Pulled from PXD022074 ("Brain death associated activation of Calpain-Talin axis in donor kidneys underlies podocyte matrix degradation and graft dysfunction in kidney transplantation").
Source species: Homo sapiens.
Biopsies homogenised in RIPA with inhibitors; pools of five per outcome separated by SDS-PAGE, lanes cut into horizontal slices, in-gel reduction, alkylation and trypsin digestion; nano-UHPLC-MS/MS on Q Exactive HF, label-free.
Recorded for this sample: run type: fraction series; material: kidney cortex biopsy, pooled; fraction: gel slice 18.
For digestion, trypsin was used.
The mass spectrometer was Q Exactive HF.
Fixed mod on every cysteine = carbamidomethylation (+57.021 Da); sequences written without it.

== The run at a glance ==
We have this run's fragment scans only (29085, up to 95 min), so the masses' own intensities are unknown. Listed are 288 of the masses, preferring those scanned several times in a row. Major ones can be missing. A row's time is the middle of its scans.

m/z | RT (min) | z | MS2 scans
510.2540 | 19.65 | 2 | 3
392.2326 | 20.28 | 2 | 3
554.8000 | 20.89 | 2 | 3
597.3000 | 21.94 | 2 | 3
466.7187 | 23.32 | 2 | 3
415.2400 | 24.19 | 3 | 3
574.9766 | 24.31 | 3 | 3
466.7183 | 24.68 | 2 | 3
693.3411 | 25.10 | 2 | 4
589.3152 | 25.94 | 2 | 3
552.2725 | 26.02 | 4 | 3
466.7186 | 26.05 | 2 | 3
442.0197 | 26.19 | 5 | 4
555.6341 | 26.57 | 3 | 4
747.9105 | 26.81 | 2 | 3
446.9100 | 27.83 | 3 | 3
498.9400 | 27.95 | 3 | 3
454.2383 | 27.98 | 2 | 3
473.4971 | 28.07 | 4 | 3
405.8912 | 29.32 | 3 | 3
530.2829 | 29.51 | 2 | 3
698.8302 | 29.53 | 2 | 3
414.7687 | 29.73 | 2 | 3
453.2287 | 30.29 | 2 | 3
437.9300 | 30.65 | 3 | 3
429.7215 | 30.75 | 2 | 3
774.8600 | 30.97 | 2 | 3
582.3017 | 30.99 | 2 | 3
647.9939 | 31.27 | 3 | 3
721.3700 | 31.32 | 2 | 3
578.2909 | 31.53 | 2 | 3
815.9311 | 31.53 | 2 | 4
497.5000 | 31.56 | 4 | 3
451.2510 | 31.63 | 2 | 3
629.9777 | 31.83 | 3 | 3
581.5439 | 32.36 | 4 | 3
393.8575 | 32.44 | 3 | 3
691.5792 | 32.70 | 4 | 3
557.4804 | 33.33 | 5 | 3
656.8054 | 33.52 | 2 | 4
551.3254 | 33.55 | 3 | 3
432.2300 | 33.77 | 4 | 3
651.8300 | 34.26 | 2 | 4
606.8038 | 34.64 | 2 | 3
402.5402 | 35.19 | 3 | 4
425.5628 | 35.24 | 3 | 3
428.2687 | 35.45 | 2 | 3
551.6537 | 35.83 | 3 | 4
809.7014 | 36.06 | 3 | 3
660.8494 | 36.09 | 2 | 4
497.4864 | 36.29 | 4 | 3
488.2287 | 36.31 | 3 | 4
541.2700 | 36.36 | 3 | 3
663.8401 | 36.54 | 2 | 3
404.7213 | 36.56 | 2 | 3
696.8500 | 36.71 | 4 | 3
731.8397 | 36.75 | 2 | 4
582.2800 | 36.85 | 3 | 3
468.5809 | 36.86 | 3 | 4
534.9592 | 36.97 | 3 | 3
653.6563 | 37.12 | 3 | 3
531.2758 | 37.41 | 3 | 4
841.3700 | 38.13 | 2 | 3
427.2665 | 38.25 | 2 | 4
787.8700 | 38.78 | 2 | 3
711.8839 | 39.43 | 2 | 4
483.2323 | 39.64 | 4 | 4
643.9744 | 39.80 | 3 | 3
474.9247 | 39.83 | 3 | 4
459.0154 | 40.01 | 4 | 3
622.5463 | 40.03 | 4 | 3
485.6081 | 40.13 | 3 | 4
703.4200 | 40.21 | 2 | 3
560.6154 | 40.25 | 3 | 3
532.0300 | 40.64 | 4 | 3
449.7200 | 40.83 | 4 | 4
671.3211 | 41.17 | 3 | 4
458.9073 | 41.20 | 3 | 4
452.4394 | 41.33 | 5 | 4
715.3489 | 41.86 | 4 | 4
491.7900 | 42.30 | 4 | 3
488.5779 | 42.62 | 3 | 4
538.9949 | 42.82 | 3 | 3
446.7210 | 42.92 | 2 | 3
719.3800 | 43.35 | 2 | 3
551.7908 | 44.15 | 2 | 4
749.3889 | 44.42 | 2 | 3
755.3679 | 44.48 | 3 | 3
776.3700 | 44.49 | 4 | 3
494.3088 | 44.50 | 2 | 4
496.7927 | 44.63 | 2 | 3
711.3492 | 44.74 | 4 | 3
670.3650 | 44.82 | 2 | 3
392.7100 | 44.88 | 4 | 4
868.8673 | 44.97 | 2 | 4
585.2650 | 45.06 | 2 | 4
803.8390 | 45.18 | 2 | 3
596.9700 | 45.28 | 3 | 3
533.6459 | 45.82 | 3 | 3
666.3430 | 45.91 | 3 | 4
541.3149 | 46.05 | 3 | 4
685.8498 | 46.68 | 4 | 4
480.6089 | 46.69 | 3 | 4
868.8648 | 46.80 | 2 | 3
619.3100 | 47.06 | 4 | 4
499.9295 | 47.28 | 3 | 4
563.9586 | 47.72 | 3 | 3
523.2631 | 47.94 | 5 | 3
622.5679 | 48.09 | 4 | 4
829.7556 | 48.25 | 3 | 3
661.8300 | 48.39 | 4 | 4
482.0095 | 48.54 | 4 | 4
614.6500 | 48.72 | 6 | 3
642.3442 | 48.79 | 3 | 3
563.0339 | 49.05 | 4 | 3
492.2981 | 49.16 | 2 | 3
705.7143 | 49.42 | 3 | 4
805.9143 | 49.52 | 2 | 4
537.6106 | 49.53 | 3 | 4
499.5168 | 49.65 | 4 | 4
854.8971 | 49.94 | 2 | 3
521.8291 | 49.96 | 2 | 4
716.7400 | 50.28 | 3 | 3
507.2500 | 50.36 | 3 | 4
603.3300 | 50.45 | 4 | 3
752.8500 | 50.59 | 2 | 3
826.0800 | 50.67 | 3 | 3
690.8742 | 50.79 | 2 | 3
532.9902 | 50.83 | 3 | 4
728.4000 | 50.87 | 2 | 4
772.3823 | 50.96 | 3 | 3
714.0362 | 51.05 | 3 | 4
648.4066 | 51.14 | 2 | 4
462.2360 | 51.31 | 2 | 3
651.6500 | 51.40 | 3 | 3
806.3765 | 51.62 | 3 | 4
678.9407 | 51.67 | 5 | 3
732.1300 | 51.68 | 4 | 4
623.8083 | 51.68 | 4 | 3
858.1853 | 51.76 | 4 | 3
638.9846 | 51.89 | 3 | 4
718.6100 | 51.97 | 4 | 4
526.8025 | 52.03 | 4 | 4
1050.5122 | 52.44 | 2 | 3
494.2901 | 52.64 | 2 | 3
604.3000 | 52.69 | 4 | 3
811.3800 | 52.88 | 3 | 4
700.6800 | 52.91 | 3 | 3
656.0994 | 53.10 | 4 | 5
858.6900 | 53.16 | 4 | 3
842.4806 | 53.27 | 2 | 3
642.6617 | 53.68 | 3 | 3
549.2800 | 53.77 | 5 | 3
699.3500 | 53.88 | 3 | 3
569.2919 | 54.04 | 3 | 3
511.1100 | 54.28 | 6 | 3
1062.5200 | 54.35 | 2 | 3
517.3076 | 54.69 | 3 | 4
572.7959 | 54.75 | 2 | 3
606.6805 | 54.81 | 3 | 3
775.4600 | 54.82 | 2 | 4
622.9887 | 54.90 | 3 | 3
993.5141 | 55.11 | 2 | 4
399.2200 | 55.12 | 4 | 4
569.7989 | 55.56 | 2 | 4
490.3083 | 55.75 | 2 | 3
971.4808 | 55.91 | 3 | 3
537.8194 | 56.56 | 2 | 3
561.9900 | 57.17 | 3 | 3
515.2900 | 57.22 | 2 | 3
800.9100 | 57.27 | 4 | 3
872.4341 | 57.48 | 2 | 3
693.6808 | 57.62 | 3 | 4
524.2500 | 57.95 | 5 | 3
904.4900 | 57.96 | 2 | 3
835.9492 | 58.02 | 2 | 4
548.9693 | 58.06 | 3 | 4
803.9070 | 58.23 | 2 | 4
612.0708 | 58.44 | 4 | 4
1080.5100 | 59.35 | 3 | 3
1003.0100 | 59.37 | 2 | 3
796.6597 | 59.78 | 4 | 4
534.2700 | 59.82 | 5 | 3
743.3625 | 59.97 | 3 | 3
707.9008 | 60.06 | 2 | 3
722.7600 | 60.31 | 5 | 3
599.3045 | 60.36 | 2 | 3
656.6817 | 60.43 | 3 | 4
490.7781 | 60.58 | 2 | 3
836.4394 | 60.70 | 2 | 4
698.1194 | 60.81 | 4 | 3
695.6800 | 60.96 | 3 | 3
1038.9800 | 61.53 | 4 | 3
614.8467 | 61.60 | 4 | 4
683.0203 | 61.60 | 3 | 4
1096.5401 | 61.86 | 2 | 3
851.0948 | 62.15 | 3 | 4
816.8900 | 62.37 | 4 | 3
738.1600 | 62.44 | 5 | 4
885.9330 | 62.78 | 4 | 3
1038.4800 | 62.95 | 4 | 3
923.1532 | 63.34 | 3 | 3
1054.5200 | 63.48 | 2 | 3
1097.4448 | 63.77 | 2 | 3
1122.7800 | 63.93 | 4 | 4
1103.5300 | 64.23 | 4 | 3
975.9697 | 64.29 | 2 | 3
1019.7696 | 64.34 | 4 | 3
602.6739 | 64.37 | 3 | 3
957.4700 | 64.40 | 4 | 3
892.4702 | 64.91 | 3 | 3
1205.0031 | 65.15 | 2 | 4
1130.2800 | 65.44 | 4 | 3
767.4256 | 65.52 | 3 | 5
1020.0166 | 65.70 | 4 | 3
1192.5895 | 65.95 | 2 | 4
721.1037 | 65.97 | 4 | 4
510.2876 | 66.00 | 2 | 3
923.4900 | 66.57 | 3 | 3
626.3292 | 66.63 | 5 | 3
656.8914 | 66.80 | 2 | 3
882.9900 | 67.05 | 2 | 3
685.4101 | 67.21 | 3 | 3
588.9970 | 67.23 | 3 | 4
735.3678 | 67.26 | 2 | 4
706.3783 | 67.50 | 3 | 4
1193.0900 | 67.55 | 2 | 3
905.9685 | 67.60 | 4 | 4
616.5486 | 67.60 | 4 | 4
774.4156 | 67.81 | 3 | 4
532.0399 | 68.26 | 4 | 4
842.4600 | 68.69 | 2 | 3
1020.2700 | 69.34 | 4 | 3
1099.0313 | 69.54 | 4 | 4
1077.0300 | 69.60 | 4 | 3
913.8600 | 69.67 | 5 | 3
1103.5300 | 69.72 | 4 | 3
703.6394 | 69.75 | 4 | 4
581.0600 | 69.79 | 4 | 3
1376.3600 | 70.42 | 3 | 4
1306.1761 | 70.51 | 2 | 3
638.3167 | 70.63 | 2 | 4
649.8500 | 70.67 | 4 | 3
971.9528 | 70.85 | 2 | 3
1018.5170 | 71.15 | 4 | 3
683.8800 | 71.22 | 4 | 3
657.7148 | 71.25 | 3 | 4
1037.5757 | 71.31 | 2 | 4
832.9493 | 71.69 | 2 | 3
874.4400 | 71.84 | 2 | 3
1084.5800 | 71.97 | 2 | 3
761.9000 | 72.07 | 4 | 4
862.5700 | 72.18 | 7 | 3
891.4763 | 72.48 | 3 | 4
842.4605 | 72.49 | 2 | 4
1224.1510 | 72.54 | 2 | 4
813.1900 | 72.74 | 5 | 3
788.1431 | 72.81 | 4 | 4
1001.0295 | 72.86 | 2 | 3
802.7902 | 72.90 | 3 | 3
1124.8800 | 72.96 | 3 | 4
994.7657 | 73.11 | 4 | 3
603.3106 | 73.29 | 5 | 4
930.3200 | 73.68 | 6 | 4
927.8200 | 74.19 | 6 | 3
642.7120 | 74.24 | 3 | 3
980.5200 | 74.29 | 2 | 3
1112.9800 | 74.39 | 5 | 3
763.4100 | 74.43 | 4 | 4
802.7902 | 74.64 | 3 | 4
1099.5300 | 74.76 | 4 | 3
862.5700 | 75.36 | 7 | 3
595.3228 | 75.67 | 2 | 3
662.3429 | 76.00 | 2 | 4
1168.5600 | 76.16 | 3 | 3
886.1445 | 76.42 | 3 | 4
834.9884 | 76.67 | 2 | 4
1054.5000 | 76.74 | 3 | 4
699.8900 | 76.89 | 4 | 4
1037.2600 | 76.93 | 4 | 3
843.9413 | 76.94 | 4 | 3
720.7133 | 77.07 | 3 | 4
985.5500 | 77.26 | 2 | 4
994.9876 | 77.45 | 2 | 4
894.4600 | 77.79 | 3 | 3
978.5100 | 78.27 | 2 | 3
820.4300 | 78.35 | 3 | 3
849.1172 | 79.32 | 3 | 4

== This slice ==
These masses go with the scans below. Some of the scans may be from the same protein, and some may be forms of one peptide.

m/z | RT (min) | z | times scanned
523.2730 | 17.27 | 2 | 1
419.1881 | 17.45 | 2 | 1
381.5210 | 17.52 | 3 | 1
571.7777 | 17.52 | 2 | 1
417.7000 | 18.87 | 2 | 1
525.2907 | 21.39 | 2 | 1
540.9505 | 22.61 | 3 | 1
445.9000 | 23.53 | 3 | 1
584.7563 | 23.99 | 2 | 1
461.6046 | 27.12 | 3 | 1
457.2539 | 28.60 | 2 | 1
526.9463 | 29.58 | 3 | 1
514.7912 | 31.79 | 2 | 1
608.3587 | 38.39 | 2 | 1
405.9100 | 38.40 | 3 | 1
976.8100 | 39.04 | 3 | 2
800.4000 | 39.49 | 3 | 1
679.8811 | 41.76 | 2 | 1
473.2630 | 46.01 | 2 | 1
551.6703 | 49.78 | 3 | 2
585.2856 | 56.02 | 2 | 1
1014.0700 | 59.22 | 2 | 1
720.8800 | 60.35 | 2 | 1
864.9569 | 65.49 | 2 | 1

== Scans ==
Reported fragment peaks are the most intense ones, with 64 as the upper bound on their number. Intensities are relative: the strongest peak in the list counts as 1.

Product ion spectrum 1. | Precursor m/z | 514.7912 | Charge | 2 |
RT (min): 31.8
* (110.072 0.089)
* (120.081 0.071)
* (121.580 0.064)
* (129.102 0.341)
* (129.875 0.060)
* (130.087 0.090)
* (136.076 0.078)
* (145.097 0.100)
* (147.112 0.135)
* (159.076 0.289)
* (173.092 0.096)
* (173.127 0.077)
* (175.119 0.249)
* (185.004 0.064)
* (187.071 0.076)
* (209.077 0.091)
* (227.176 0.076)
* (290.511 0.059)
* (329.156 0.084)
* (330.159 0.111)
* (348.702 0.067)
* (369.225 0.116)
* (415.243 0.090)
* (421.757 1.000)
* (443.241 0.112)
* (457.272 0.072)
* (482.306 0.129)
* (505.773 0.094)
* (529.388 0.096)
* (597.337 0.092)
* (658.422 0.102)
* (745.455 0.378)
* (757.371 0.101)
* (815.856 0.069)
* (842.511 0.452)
Peptide candidates:
  DAPSELLRK (99%)
Protein: DnaJ homolog subfamily C member 12 (DNAJC12, Q9UKB3)
Fragment ions: y1 = 147.112; y5 = 658.422; y6 = 745.455; y7 = 842.511; y7^2+ = 421.757; y8^2+ = 457.272; b2 = 187.071; y1-18 = 129.102; y1-17 = 130.087; a2 = 159.076; internal LL = 227.176

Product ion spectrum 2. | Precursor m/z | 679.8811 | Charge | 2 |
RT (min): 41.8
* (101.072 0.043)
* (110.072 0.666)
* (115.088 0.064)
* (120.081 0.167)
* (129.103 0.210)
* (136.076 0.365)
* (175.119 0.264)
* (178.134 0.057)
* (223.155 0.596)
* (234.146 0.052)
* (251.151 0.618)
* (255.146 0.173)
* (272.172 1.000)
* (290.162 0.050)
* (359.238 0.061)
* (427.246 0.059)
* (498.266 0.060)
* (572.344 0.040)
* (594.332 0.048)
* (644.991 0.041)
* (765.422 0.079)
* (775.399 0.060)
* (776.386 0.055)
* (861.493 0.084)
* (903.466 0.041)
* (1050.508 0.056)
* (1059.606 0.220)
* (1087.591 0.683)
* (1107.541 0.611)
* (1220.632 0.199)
Peptide candidates:
  (-17.03)-QAALARPAVPEPR (90%)
Protein: Uncharacterized protein MISP3 (MISP3, Q96FF7)
Fragment ions: y1 = 175.119; y2 = 272.172; y4 = 498.266; y7 = 765.422; b6 = 594.332; b9 = 861.493; b11 = 1087.591; y2-17 = 255.146; immonium Q = 101.072
Likely co-fragmented peptide: HLGFQSAEEALR/2 at m/z 679.35, with b2 = 251.151; y3 = 359.238; y7 = 775.399; y10 = 1107.541; y11 = 1220.632

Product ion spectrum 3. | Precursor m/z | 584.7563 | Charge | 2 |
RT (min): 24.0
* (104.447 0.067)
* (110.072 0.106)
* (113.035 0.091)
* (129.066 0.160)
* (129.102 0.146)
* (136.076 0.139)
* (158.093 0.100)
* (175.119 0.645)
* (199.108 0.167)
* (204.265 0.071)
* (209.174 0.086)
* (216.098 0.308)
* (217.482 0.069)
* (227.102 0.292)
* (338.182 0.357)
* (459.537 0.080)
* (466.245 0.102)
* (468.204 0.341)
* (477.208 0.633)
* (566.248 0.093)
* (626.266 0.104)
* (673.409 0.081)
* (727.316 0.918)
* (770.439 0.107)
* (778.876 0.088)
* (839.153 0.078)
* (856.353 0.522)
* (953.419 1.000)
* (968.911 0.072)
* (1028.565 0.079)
Peptide candidates:
  TNPETCYQR (99%)
Protein: Thymidine kinase 2, mitochondrial (TK2, O00142)
Fragment ions: y1 = 175.119; y3 = 466.245; y4 = 626.266; y5 = 727.316; y6 = 856.353; y7 = 953.419; y7^2+ = 477.208; b2 = 216.098; y1-17 = 158.093; y7-18^2+ = 468.204; internal PE-28 = 199.108; internal PE = 227.102; immonium Y = 136.076

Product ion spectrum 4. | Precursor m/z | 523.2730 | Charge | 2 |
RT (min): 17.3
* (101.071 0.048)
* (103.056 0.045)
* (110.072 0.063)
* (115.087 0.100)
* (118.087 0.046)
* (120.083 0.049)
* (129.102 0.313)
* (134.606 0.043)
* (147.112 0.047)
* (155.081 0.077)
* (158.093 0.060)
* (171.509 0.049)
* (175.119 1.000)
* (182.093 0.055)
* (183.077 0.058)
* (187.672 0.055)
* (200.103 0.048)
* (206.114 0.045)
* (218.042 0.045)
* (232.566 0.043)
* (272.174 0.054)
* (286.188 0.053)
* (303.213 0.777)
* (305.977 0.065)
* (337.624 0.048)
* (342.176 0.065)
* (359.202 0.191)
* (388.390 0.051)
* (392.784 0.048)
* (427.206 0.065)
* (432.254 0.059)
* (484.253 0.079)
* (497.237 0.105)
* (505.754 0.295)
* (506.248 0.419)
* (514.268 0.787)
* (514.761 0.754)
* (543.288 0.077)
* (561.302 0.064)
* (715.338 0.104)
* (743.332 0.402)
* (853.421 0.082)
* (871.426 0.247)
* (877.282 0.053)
Peptide candidates:
  QAEREEKR (99%)
Protein: Small nuclear ribonucleoprotein-associated proteins B and B' (SNRPB, P14678)
Fragment ions: y1 = 175.119; y2 = 303.213; y3 = 432.254; y4 = 561.302; y5^2+ = 359.202; b2 = 200.103; b6 = 743.332; b7 = 871.426; y1-17 = 158.093; y2-17 = 286.188; y4-18 = 543.288; b2-18 = 182.093; b2-17 = 183.077; b7-18 = 853.421; b7-18^2+ = 427.206; a1 = 101.071; a6 = 715.338; parent-18^2+ = 514.268; parent-17^2+ = 514.761

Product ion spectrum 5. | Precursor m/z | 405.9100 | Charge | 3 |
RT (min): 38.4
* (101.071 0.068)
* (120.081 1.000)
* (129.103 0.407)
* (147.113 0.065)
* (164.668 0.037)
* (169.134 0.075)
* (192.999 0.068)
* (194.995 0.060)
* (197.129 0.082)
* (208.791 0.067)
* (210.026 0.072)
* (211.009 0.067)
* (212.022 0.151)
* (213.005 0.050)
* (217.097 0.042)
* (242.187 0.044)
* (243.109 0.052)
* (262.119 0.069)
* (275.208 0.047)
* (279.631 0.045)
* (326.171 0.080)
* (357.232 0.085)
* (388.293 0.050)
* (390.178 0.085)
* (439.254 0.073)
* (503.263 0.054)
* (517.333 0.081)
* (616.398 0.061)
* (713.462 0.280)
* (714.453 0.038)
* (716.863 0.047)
Peptide candidates:
  FNQLPVELKK (99%)
Protein: Palmitoyl-protein thioesterase ABHD10, mitochondrial (ABHD10, Q9NUJ1)
Fragment ions: y1 = 147.113; y2 = 275.208; y3 = 388.293; y4 = 517.333; y5 = 616.398; y6 = 713.462; y6^2+ = 357.232; b2 = 262.119; b3 = 390.178; b4 = 503.263; y1-18 = 129.103; internal PV-28 = 169.134; internal PV = 197.129; internal LK = 242.187; internal NQ = 243.109; internal PVE = 326.171; internal LPVE = 439.254; immonium Q = 101.071; immonium F = 120.081

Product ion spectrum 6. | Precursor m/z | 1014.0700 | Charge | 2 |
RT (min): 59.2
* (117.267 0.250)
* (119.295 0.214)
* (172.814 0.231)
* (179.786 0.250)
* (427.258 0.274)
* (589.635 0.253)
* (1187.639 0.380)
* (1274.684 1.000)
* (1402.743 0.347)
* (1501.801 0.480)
Peptide candidates:
  ALLEVVQSGGKNIELAVMR (90%)
Protein: Proteasome subunit alpha type-7 (PSMA7, O14818)
Fragment ions: y11 = 1187.639; y12 = 1274.684; y13 = 1402.743; y14 = 1501.801; b4 = 427.258

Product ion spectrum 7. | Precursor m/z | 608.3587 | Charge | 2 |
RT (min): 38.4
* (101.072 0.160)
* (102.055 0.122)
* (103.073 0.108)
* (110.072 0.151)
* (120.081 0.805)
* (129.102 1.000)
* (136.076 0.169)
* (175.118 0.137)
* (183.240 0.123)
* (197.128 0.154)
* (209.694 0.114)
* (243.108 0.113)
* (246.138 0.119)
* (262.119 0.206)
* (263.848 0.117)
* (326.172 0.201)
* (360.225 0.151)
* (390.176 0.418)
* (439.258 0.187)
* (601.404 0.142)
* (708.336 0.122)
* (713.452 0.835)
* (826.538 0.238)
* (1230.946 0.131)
Same neutral mass as scan 5, at another charge and at about the same time. The peaks in common include scan 5's b2, b3 and y6.
Peptide candidates:
  FNQLPVELKK (90%)
Protein: Palmitoyl-protein thioesterase ABHD10, mitochondrial (ABHD10, Q9NUJ1)
Fragment ions: y6 = 713.452; y7 = 826.538; b2 = 262.119; b3 = 390.176; y1-18 = 129.102; internal PV = 197.128; internal NQ = 243.108; internal PVE = 326.172; internal LPVE = 439.258; immonium Q = 101.072; immonium E = 102.055; immonium F = 120.081

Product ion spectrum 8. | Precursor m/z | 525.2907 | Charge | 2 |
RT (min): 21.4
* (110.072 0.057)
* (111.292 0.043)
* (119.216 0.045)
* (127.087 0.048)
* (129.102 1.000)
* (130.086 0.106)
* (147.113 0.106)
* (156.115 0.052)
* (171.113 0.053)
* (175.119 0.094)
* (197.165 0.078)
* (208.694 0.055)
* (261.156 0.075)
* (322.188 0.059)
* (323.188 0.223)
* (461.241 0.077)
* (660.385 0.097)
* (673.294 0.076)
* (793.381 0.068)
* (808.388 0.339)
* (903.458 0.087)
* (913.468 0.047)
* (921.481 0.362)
Peptide candidates:
  KIFRDEGGK (99%)
Protein: ADP/ATP translocase 3 (SLC25A6, P12236)
Fragment ions: y1 = 147.113; y3 = 261.156; y7 = 808.388; y8 = 921.481; y8^2+ = 461.241; b5 = 660.385; b8 = 903.458; y1-18 = 129.102; y1-17 = 130.086; b5-17^2+ = 322.188

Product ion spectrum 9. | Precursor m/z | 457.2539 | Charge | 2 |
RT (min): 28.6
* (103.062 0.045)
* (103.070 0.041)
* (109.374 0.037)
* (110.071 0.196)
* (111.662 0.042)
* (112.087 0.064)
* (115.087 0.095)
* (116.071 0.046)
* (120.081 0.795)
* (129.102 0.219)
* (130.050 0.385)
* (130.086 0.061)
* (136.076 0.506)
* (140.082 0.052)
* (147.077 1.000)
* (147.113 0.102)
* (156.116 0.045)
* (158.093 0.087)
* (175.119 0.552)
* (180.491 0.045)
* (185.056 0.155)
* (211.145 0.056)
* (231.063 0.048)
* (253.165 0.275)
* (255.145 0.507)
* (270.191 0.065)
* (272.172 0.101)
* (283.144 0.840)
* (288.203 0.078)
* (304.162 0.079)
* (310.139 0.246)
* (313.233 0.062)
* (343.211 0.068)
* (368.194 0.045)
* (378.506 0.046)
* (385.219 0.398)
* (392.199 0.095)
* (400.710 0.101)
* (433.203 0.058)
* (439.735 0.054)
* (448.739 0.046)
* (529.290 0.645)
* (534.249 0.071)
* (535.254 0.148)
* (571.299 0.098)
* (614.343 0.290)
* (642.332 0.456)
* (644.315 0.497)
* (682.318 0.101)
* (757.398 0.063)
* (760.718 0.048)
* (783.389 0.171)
Peptide candidates:
  LRDWAPR (99%)
Protein: Guanidinoacetate N-methyltransferase (GAMT, Q14353)
Fragment ions: y1 = 175.119; y2 = 272.172; y3 = 343.211; y4 = 529.290; y5 = 644.315; y6^2+ = 400.710; b2 = 270.191; b3 = 385.219; b4 = 571.299; b5 = 642.332; y1-17 = 158.093; y2-17 = 255.145; y6-17 = 783.389; y6-17^2+ = 392.199; b2-17 = 253.165; b3-17 = 368.194; a5 = 614.343; parent-17^2+ = 448.739; immonium R-17 = 112.087

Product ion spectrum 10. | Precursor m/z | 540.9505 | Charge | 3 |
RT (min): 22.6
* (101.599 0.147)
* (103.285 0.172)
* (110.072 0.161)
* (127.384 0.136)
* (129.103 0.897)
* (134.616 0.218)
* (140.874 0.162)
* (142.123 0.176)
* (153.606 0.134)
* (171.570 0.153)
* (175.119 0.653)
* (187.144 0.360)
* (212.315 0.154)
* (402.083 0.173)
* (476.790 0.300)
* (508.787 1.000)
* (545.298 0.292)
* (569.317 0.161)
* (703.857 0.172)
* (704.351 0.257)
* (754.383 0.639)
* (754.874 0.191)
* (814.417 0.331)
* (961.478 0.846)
Peptide candidates:
  LTDTTKFTGSHKER (99%)
Protein: Tubulin polymerization-promoting protein (TPPP, O94811)
Fragment ions: y1 = 175.119; y4 = 569.317; y7 = 814.417; y8 = 961.478; y9^2+ = 545.298; y12^2+ = 703.857; y13^2+ = 754.383; a2 = 187.144; immonium H = 110.072

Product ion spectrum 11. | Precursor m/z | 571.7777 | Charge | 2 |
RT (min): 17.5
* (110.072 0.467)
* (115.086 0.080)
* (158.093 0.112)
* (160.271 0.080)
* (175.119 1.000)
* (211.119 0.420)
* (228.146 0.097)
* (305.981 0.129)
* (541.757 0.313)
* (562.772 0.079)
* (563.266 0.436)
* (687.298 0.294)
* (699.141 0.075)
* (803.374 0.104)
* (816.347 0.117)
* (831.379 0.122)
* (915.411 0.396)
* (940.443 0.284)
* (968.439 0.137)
Peptide candidates:
  ARVECQSHR (99%)
Protein: Proteasome subunit alpha type-7 (PSMA7, O14818)
Fragment ions: y1 = 175.119; y5 = 687.298; y6 = 816.347; y7 = 915.411; b2 = 228.146; b7 = 831.379; b8 = 968.439; y1-17 = 158.093; b2-17 = 211.119; a8 = 940.443; parent-18^2+ = 562.772; parent-17^2+ = 563.266; immonium H = 110.072

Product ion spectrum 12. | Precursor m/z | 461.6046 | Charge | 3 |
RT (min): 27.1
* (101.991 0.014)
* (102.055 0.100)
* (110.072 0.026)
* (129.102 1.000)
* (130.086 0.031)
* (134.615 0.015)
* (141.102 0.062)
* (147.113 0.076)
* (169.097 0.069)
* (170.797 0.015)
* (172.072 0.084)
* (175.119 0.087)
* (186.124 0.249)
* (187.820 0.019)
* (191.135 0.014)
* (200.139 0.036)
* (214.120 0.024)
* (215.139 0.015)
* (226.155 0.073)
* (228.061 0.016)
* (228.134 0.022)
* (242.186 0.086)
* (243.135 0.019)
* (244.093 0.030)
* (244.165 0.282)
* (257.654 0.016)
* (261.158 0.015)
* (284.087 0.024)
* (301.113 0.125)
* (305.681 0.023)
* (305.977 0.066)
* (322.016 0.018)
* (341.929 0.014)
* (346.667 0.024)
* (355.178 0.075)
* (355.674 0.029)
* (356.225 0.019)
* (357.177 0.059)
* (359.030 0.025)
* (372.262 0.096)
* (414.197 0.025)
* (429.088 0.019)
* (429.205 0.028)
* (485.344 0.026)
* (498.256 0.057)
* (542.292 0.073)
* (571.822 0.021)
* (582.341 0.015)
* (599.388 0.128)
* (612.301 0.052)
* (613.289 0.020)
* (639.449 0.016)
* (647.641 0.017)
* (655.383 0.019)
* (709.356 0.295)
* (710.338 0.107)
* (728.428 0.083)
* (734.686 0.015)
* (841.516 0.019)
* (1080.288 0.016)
Peptide candidates:
  LKNGELENIKPK (99%)
Protein: Platelet-activating factor acetylhydrolase IB subunit alpha2 (PAFAH1B2, P68402)
Fragment ions: y1 = 147.113; y2 = 244.165; y3 = 372.262; y4 = 485.344; y5 = 599.388; y6 = 728.428; y7 = 841.516; b2 = 242.186; b3 = 356.225; b5 = 542.292; b6 = 655.383; y1-18 = 129.102; y1-17 = 130.086; y2-18 = 226.155; internal NGE = 301.113; internal LEN = 357.177; internal NGEL = 414.197; immonium E = 102.055

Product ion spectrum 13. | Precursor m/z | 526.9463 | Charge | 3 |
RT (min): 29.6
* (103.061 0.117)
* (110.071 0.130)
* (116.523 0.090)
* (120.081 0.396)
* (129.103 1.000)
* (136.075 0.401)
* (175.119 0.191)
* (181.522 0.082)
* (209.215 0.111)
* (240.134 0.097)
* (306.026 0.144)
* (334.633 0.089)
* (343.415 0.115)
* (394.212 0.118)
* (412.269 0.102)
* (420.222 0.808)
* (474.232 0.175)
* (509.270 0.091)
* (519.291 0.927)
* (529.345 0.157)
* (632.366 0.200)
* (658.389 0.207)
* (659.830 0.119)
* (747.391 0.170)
Peptide candidates:
  KQKEGNFDIVSGTR (90%)
Protein: Dolichol-phosphate mannosyltransferase subunit 1 (DPM1, O60762)
Fragment ions: y1 = 175.119; y4 = 420.222; y5 = 519.291; y6 = 632.366; y7 = 747.391; b8^2+ = 474.232; b2-17 = 240.134; b2-18^2+ = 120.081

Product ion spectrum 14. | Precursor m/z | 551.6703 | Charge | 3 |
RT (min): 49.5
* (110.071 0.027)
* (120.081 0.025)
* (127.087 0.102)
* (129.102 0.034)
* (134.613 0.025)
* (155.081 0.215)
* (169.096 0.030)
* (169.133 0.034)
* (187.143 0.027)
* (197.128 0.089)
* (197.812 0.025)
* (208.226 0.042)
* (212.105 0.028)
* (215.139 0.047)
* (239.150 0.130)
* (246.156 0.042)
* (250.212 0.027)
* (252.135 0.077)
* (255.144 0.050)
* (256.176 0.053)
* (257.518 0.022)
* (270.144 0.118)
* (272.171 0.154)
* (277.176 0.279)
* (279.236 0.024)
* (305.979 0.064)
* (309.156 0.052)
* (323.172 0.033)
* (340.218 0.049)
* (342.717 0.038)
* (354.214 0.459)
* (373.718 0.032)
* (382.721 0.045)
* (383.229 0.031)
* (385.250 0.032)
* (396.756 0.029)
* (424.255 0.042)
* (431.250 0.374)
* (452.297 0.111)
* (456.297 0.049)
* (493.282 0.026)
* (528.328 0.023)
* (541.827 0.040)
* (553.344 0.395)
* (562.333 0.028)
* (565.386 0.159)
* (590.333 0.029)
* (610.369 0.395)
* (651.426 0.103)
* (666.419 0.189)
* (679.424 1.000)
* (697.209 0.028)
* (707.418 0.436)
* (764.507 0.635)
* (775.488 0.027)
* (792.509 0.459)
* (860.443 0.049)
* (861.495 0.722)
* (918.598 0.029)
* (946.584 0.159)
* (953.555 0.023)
Peptide candidates:
  VRPVLNLPGPGPALPR (99%)
Protein: Uncharacterized protein MISP3 (MISP3, Q96FF7)
Fragment ions: y2 = 272.171; y3 = 385.250; y4 = 456.297; y5 = 553.344; y5^2+ = 277.176; y6 = 610.369; y7 = 707.418; y7^2+ = 354.214; y8^2+ = 382.721; y9 = 861.495; y9^2+ = 431.250; b2 = 256.176; b4 = 452.297; b5 = 565.386; b6 = 679.424; b6^2+ = 340.218; b7 = 792.509; b7^2+ = 396.756; b9 = 946.584; y2-17 = 255.144; b2-17 = 239.150; b2-17^2+ = 120.081; b7-17 = 775.488; b11-18^2+ = 541.827; a6 = 651.426; internal PG-28 = 127.087; internal PG = 155.081; internal PA = 169.096; internal PV-28 = 169.133; internal PV = 197.128; internal GPG = 212.105; internal PGP = 252.135; internal PGPG = 309.156; internal PGPA = 323.172; internal PVLN = 424.255

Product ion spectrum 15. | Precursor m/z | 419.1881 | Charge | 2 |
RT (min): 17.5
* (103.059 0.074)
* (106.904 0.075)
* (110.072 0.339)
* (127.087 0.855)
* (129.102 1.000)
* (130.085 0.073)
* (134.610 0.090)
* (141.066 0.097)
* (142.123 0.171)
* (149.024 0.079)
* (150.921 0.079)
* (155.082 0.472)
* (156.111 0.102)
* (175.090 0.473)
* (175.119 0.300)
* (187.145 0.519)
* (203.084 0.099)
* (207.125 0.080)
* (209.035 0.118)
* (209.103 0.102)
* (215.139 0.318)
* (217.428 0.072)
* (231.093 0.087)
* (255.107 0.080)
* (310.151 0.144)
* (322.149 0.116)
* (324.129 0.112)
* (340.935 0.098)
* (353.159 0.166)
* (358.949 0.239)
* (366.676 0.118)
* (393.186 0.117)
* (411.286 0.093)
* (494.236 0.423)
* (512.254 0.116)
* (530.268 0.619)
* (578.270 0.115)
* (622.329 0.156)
Peptide candidates: no reliable match

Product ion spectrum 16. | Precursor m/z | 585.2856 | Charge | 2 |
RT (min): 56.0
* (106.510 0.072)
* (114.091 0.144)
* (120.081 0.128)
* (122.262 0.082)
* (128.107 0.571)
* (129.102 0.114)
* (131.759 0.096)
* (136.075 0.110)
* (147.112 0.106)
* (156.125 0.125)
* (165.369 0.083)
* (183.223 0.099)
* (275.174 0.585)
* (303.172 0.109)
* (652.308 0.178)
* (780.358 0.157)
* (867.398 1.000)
Peptide candidates:
  KSSSSTTTNEK (90%)
Protein: AT-rich interactive domain-containing protein 1A (ARID1A, O14497)
Fragment ions: y1 = 147.112; y8 = 867.398; b8 = 780.358; y1-18 = 129.102; a3 = 275.174

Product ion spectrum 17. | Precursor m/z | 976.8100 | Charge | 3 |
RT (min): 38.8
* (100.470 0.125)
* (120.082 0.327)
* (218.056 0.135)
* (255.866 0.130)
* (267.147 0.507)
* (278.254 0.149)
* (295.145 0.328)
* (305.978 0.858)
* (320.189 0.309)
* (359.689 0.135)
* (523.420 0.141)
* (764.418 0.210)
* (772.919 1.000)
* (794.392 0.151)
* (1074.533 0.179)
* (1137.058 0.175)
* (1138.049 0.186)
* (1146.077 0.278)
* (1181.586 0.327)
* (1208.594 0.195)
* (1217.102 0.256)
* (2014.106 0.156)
Peptide candidates:
  FFEAAAGSGSSAGAGDGAGPQRLPEPGGRPR as its M+1 isotope (60%)
Protein: Uncharacterized protein MISP3 (MISP3, Q96FF7), if the peptide is right
Fragment ions: y6^2+ = 320.189; y15^2+ = 772.919; y25^2+ = 1146.077; y26^2+ = 1181.586; y27^2+ = 1217.102; b2 = 295.145; y15-17^2+ = 764.418; y25-18^2+ = 1137.058; y27-17^2+ = 1208.594; a2 = 267.147; immonium F = 120.082

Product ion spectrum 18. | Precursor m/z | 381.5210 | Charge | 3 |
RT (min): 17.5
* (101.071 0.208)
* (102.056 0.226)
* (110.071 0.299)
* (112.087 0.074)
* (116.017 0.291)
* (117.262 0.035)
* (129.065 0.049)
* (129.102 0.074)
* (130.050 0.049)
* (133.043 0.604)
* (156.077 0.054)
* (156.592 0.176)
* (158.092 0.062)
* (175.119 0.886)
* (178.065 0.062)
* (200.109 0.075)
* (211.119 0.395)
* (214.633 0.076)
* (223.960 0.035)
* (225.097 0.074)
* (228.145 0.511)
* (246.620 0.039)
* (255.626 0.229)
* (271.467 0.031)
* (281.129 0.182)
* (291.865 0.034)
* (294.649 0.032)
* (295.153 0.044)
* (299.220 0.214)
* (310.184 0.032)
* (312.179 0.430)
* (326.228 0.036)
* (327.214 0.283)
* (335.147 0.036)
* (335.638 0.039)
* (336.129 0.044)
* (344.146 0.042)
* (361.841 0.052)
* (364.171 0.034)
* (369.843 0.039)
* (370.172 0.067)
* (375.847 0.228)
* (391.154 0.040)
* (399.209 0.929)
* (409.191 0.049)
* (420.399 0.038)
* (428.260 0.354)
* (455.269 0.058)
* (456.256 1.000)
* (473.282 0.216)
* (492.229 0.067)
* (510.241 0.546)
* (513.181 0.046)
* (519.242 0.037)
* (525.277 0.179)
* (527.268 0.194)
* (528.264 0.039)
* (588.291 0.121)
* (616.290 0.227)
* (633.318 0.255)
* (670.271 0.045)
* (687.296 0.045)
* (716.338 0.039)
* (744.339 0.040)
The same neutral mass as scan 11, in a different charge state and at about the same time. The peaks in common include that scan's b2, y1 and y5.
Peptide candidates:
  ARVECQSHR (99%)
Protein: Proteasome subunit alpha type-7 (PSMA7, O14818)
Fragment ions: y1 = 175.119; y2 = 312.179; y2^2+ = 156.592; y3 = 399.209; y3^2+ = 200.109; y4 = 527.268; y5 = 687.296; b2 = 228.145; b3 = 327.214; b4 = 456.256; b5 = 616.290; b6 = 744.339; y1-17 = 158.092; y2-17 = 295.153; y4-17 = 510.241; y4-17^2+ = 255.626; y5-17 = 670.271; y5-18^2+ = 335.147; y5-17^2+ = 335.638; b2-17 = 211.119; b3-17 = 310.184; a3 = 299.220; a4 = 428.260; a5 = 588.291; parent-17^3+ = 375.847; internal SH = 225.097; immonium Q = 101.071; immonium E = 102.056; immonium H = 110.071; immonium R-17 = 112.087; immonium C(cam) = 133.043

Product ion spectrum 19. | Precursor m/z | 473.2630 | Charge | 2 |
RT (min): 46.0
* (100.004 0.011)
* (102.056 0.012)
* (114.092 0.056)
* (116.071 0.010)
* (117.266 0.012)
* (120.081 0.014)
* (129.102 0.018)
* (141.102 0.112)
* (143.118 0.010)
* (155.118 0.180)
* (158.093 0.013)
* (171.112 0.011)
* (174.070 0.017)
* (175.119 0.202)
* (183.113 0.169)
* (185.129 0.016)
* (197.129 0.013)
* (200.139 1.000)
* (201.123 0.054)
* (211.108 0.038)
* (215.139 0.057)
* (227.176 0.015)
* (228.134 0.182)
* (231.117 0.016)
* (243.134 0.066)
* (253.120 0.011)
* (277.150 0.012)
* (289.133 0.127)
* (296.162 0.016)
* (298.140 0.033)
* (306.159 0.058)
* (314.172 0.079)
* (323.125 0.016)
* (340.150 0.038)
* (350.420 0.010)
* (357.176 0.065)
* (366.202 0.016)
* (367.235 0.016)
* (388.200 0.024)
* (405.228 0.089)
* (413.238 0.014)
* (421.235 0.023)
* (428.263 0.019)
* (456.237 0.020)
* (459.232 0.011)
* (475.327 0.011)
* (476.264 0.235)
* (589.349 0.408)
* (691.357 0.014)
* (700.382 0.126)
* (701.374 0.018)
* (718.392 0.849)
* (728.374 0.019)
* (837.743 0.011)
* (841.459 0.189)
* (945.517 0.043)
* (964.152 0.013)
Peptide candidates:
  NIELAVMR (99%)
Protein: Proteasome subunit alpha type-7 (PSMA7, O14818)
Fragment ions: y1 = 175.119; y2 = 306.159; y3 = 405.228; y4 = 476.264; y5 = 589.349; y6 = 718.392; b2 = 228.134; b3 = 357.176; y1-17 = 158.093; y2-17 = 289.133; y3-17 = 388.200; y6-18 = 700.382; b2-17 = 211.108; b3-17 = 340.150; a2 = 200.139; parent = 945.517; internal AV-28 = 143.118; internal AV = 171.112; internal LA = 185.129; internal IE-28 = 215.139; internal VM = 231.117; internal IE = 243.134; internal ELA-18 = 296.162; internal ELA = 314.172; internal ELAV = 413.238; immonium E = 102.056

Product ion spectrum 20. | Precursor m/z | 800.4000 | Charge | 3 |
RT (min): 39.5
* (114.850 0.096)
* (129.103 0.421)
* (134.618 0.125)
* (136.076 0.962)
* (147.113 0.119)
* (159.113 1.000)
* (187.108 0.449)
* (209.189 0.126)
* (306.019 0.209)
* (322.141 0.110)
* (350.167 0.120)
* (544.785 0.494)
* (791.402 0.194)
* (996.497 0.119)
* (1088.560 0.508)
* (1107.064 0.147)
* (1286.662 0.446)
Peptide candidates:
  SVYGTAEFKEPTPSLTASRGDGK as its M+1 isotope (90%)
Protein: Uncharacterized protein MISP3 (MISP3, Q96FF7)
Fragment ions: y1 = 147.113; y8 = 791.402; y11 = 1088.560; y11^2+ = 544.785; y13 = 1286.662; y19^2+ = 996.497; b2 = 187.108; b3 = 350.167; y1-18 = 129.103; a2 = 159.113; internal YGT = 322.141; immonium Y = 136.076

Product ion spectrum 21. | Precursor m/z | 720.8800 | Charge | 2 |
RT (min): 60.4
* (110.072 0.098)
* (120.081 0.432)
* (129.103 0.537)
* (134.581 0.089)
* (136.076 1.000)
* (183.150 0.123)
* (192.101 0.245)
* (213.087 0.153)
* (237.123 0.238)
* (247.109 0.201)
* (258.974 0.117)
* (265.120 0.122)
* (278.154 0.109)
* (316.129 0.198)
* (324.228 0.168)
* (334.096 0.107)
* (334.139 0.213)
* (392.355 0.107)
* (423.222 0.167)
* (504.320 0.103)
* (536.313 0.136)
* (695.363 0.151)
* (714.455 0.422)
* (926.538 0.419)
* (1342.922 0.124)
Peptide candidates:
  YTSYPDPILLMK (90%)
Protein: Tumor necrosis factor ligand superfamily member 10 (TNFSF10, P50591)
Fragment ions: y2 = 278.154; y4 = 504.320; y6 = 714.455; y8 = 926.538; b2 = 265.120; y1-18 = 129.103; b2-18 = 247.109; b3-18 = 334.139; a2 = 237.123; internal PD = 213.087; internal PIL = 324.228; internal PDPI = 423.222; immonium Y = 136.076

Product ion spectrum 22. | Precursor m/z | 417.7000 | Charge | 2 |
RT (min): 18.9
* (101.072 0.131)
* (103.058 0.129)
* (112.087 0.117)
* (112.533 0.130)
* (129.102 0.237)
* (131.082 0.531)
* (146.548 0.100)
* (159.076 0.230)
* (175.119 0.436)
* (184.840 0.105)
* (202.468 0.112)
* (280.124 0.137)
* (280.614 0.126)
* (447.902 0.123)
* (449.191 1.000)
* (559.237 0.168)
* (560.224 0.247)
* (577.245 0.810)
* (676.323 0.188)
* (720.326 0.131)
Peptide candidates:
  SAVQGGCR (98%)
Protein: Uncharacterized protein MISP3 (MISP3, Q96FF7)
Fragment ions: y1 = 175.119; y4 = 449.191; y5 = 577.245; y6 = 676.323; b2 = 159.076; y5-17 = 560.224; y5-17^2+ = 280.614; a2 = 131.082; immonium Q = 101.072; immonium R-17 = 112.087

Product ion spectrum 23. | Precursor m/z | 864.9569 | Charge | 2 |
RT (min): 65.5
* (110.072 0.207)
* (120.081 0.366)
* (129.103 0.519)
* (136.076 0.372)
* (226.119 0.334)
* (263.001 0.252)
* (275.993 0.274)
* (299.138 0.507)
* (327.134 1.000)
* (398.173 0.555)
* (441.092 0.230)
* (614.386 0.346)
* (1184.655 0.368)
Peptide candidates:
  YYAFPQMITPLVTKG (90%)
Protein: Guanidinoacetate N-methyltransferase (GAMT, Q14353)
Fragment ions: y6 = 614.386; y11 = 1184.655; b2 = 327.134; b3 = 398.173; a2 = 299.138; internal PQ = 226.119; immonium F = 120.081; immonium Y = 136.076

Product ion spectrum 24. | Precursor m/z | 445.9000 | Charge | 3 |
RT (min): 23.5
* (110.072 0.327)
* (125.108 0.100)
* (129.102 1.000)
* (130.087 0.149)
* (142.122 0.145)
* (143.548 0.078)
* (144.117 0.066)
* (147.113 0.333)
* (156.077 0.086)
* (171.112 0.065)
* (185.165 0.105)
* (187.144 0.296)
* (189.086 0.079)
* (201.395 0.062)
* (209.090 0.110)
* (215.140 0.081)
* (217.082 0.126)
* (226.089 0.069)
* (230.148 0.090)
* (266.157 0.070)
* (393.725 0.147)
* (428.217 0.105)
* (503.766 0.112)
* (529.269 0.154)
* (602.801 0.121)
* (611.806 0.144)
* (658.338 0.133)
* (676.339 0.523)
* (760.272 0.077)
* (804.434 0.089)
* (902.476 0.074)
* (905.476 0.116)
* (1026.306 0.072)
Compared with scan 10, the neutral mass is about 285.15 Da lighter. Shifted by that mass, divided by the ion's charge: that scan's y7 to 529.269 (y5 here), y8 to 676.339 (y6 here), y13^2+ to 611.806 (y11^2+ here).
Peptide candidates:
  LTDTTKFTGSHK (99%)
Protein: Tubulin polymerization-promoting protein (TPPP, O94811)
Fragment ions: y1 = 147.113; y4 = 428.217; y5 = 529.269; y6 = 676.339; y7 = 804.434; y8 = 905.476; y9^2+ = 503.766; y11^2+ = 611.806; b2 = 215.140; y1-18 = 129.102; y1-17 = 130.087; y6-18 = 658.338; y11-18^2+ = 602.801; a2 = 187.144; internal TD-28 = 189.086; internal TD = 217.082; internal TK = 230.148; immonium H = 110.072

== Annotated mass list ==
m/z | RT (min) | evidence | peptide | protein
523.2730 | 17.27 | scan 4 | QAEREEKR | SNRPB
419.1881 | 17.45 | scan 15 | no label | -
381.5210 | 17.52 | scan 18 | ARVECQSHR | PSMA7
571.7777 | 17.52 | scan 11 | ARVECQSHR | PSMA7
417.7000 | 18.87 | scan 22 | SAVQGGCR | MISP3
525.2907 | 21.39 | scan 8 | KIFRDEGGK | SLC25A6
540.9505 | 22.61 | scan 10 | LTDTTKFTGSHKER | TPPP
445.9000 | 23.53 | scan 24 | LTDTTKFTGSHK | TPPP
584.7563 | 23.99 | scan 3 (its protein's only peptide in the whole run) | TNPETCYQR | TK2 (rests on one peptide)
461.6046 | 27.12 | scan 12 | LKNGELENIKPK | PAFAH1B2
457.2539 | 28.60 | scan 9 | LRDWAPR | GAMT
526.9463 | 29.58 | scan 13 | KQKEGNFDIVSGTR | DPM1
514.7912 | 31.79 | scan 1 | DAPSELLRK | DNAJC12
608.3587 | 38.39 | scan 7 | FNQLPVELKK | ABHD10
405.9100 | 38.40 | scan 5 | FNQLPVELKK | ABHD10
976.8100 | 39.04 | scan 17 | FFEAAAGSGSSAGAGDGAGPQRLPEPGGRPR as its M+1 isotope (uncertain) | MISP3, if the peptide is right
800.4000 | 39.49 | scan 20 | SVYGTAEFKEPTPSLTASRGDGK as its M+1 isotope | MISP3
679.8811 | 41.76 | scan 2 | (-17.03)-QAALARPAVPEPR | MISP3
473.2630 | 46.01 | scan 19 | NIELAVMR | PSMA7
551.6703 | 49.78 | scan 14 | VRPVLNLPGPGPALPR | MISP3
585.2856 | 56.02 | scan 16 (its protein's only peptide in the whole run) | KSSSSTTTNEK | ARID1A (rests on one peptide)
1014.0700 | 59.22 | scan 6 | ALLEVVQSGGKNIELAVMR | PSMA7
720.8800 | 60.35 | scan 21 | YTSYPDPILLMK | TNFSF10
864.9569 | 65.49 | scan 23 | YYAFPQMITPLVTKG | GAMT

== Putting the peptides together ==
- Scans 2, 14, 20 and 22: 4 peptides of Uncharacterized protein MISP3 (MISP3, Q96FF7). These scans cover residues 39-54, 76-88, 133-140 and 174-196 of its 219 residues. Scan 17 may belong here too.
- Scans 6, 11, 18 and 19: 3 peptides of Proteasome subunit alpha type-7 (PSMA7, O14818). These scans cover residues 87-95 and 194-212 of its 248 residues.
- Scans 9 and 23: 2 peptides of Guanidinoacetate N-methyltransferase (GAMT, Q14353). These scans cover residues 99-105 and 222-236 of its 236 residues.
- Scans 10 and 24: 2 peptides of Tubulin polymerization-promoting protein (TPPP, O94811). These scans cover residues 166-179 of its 219 residues.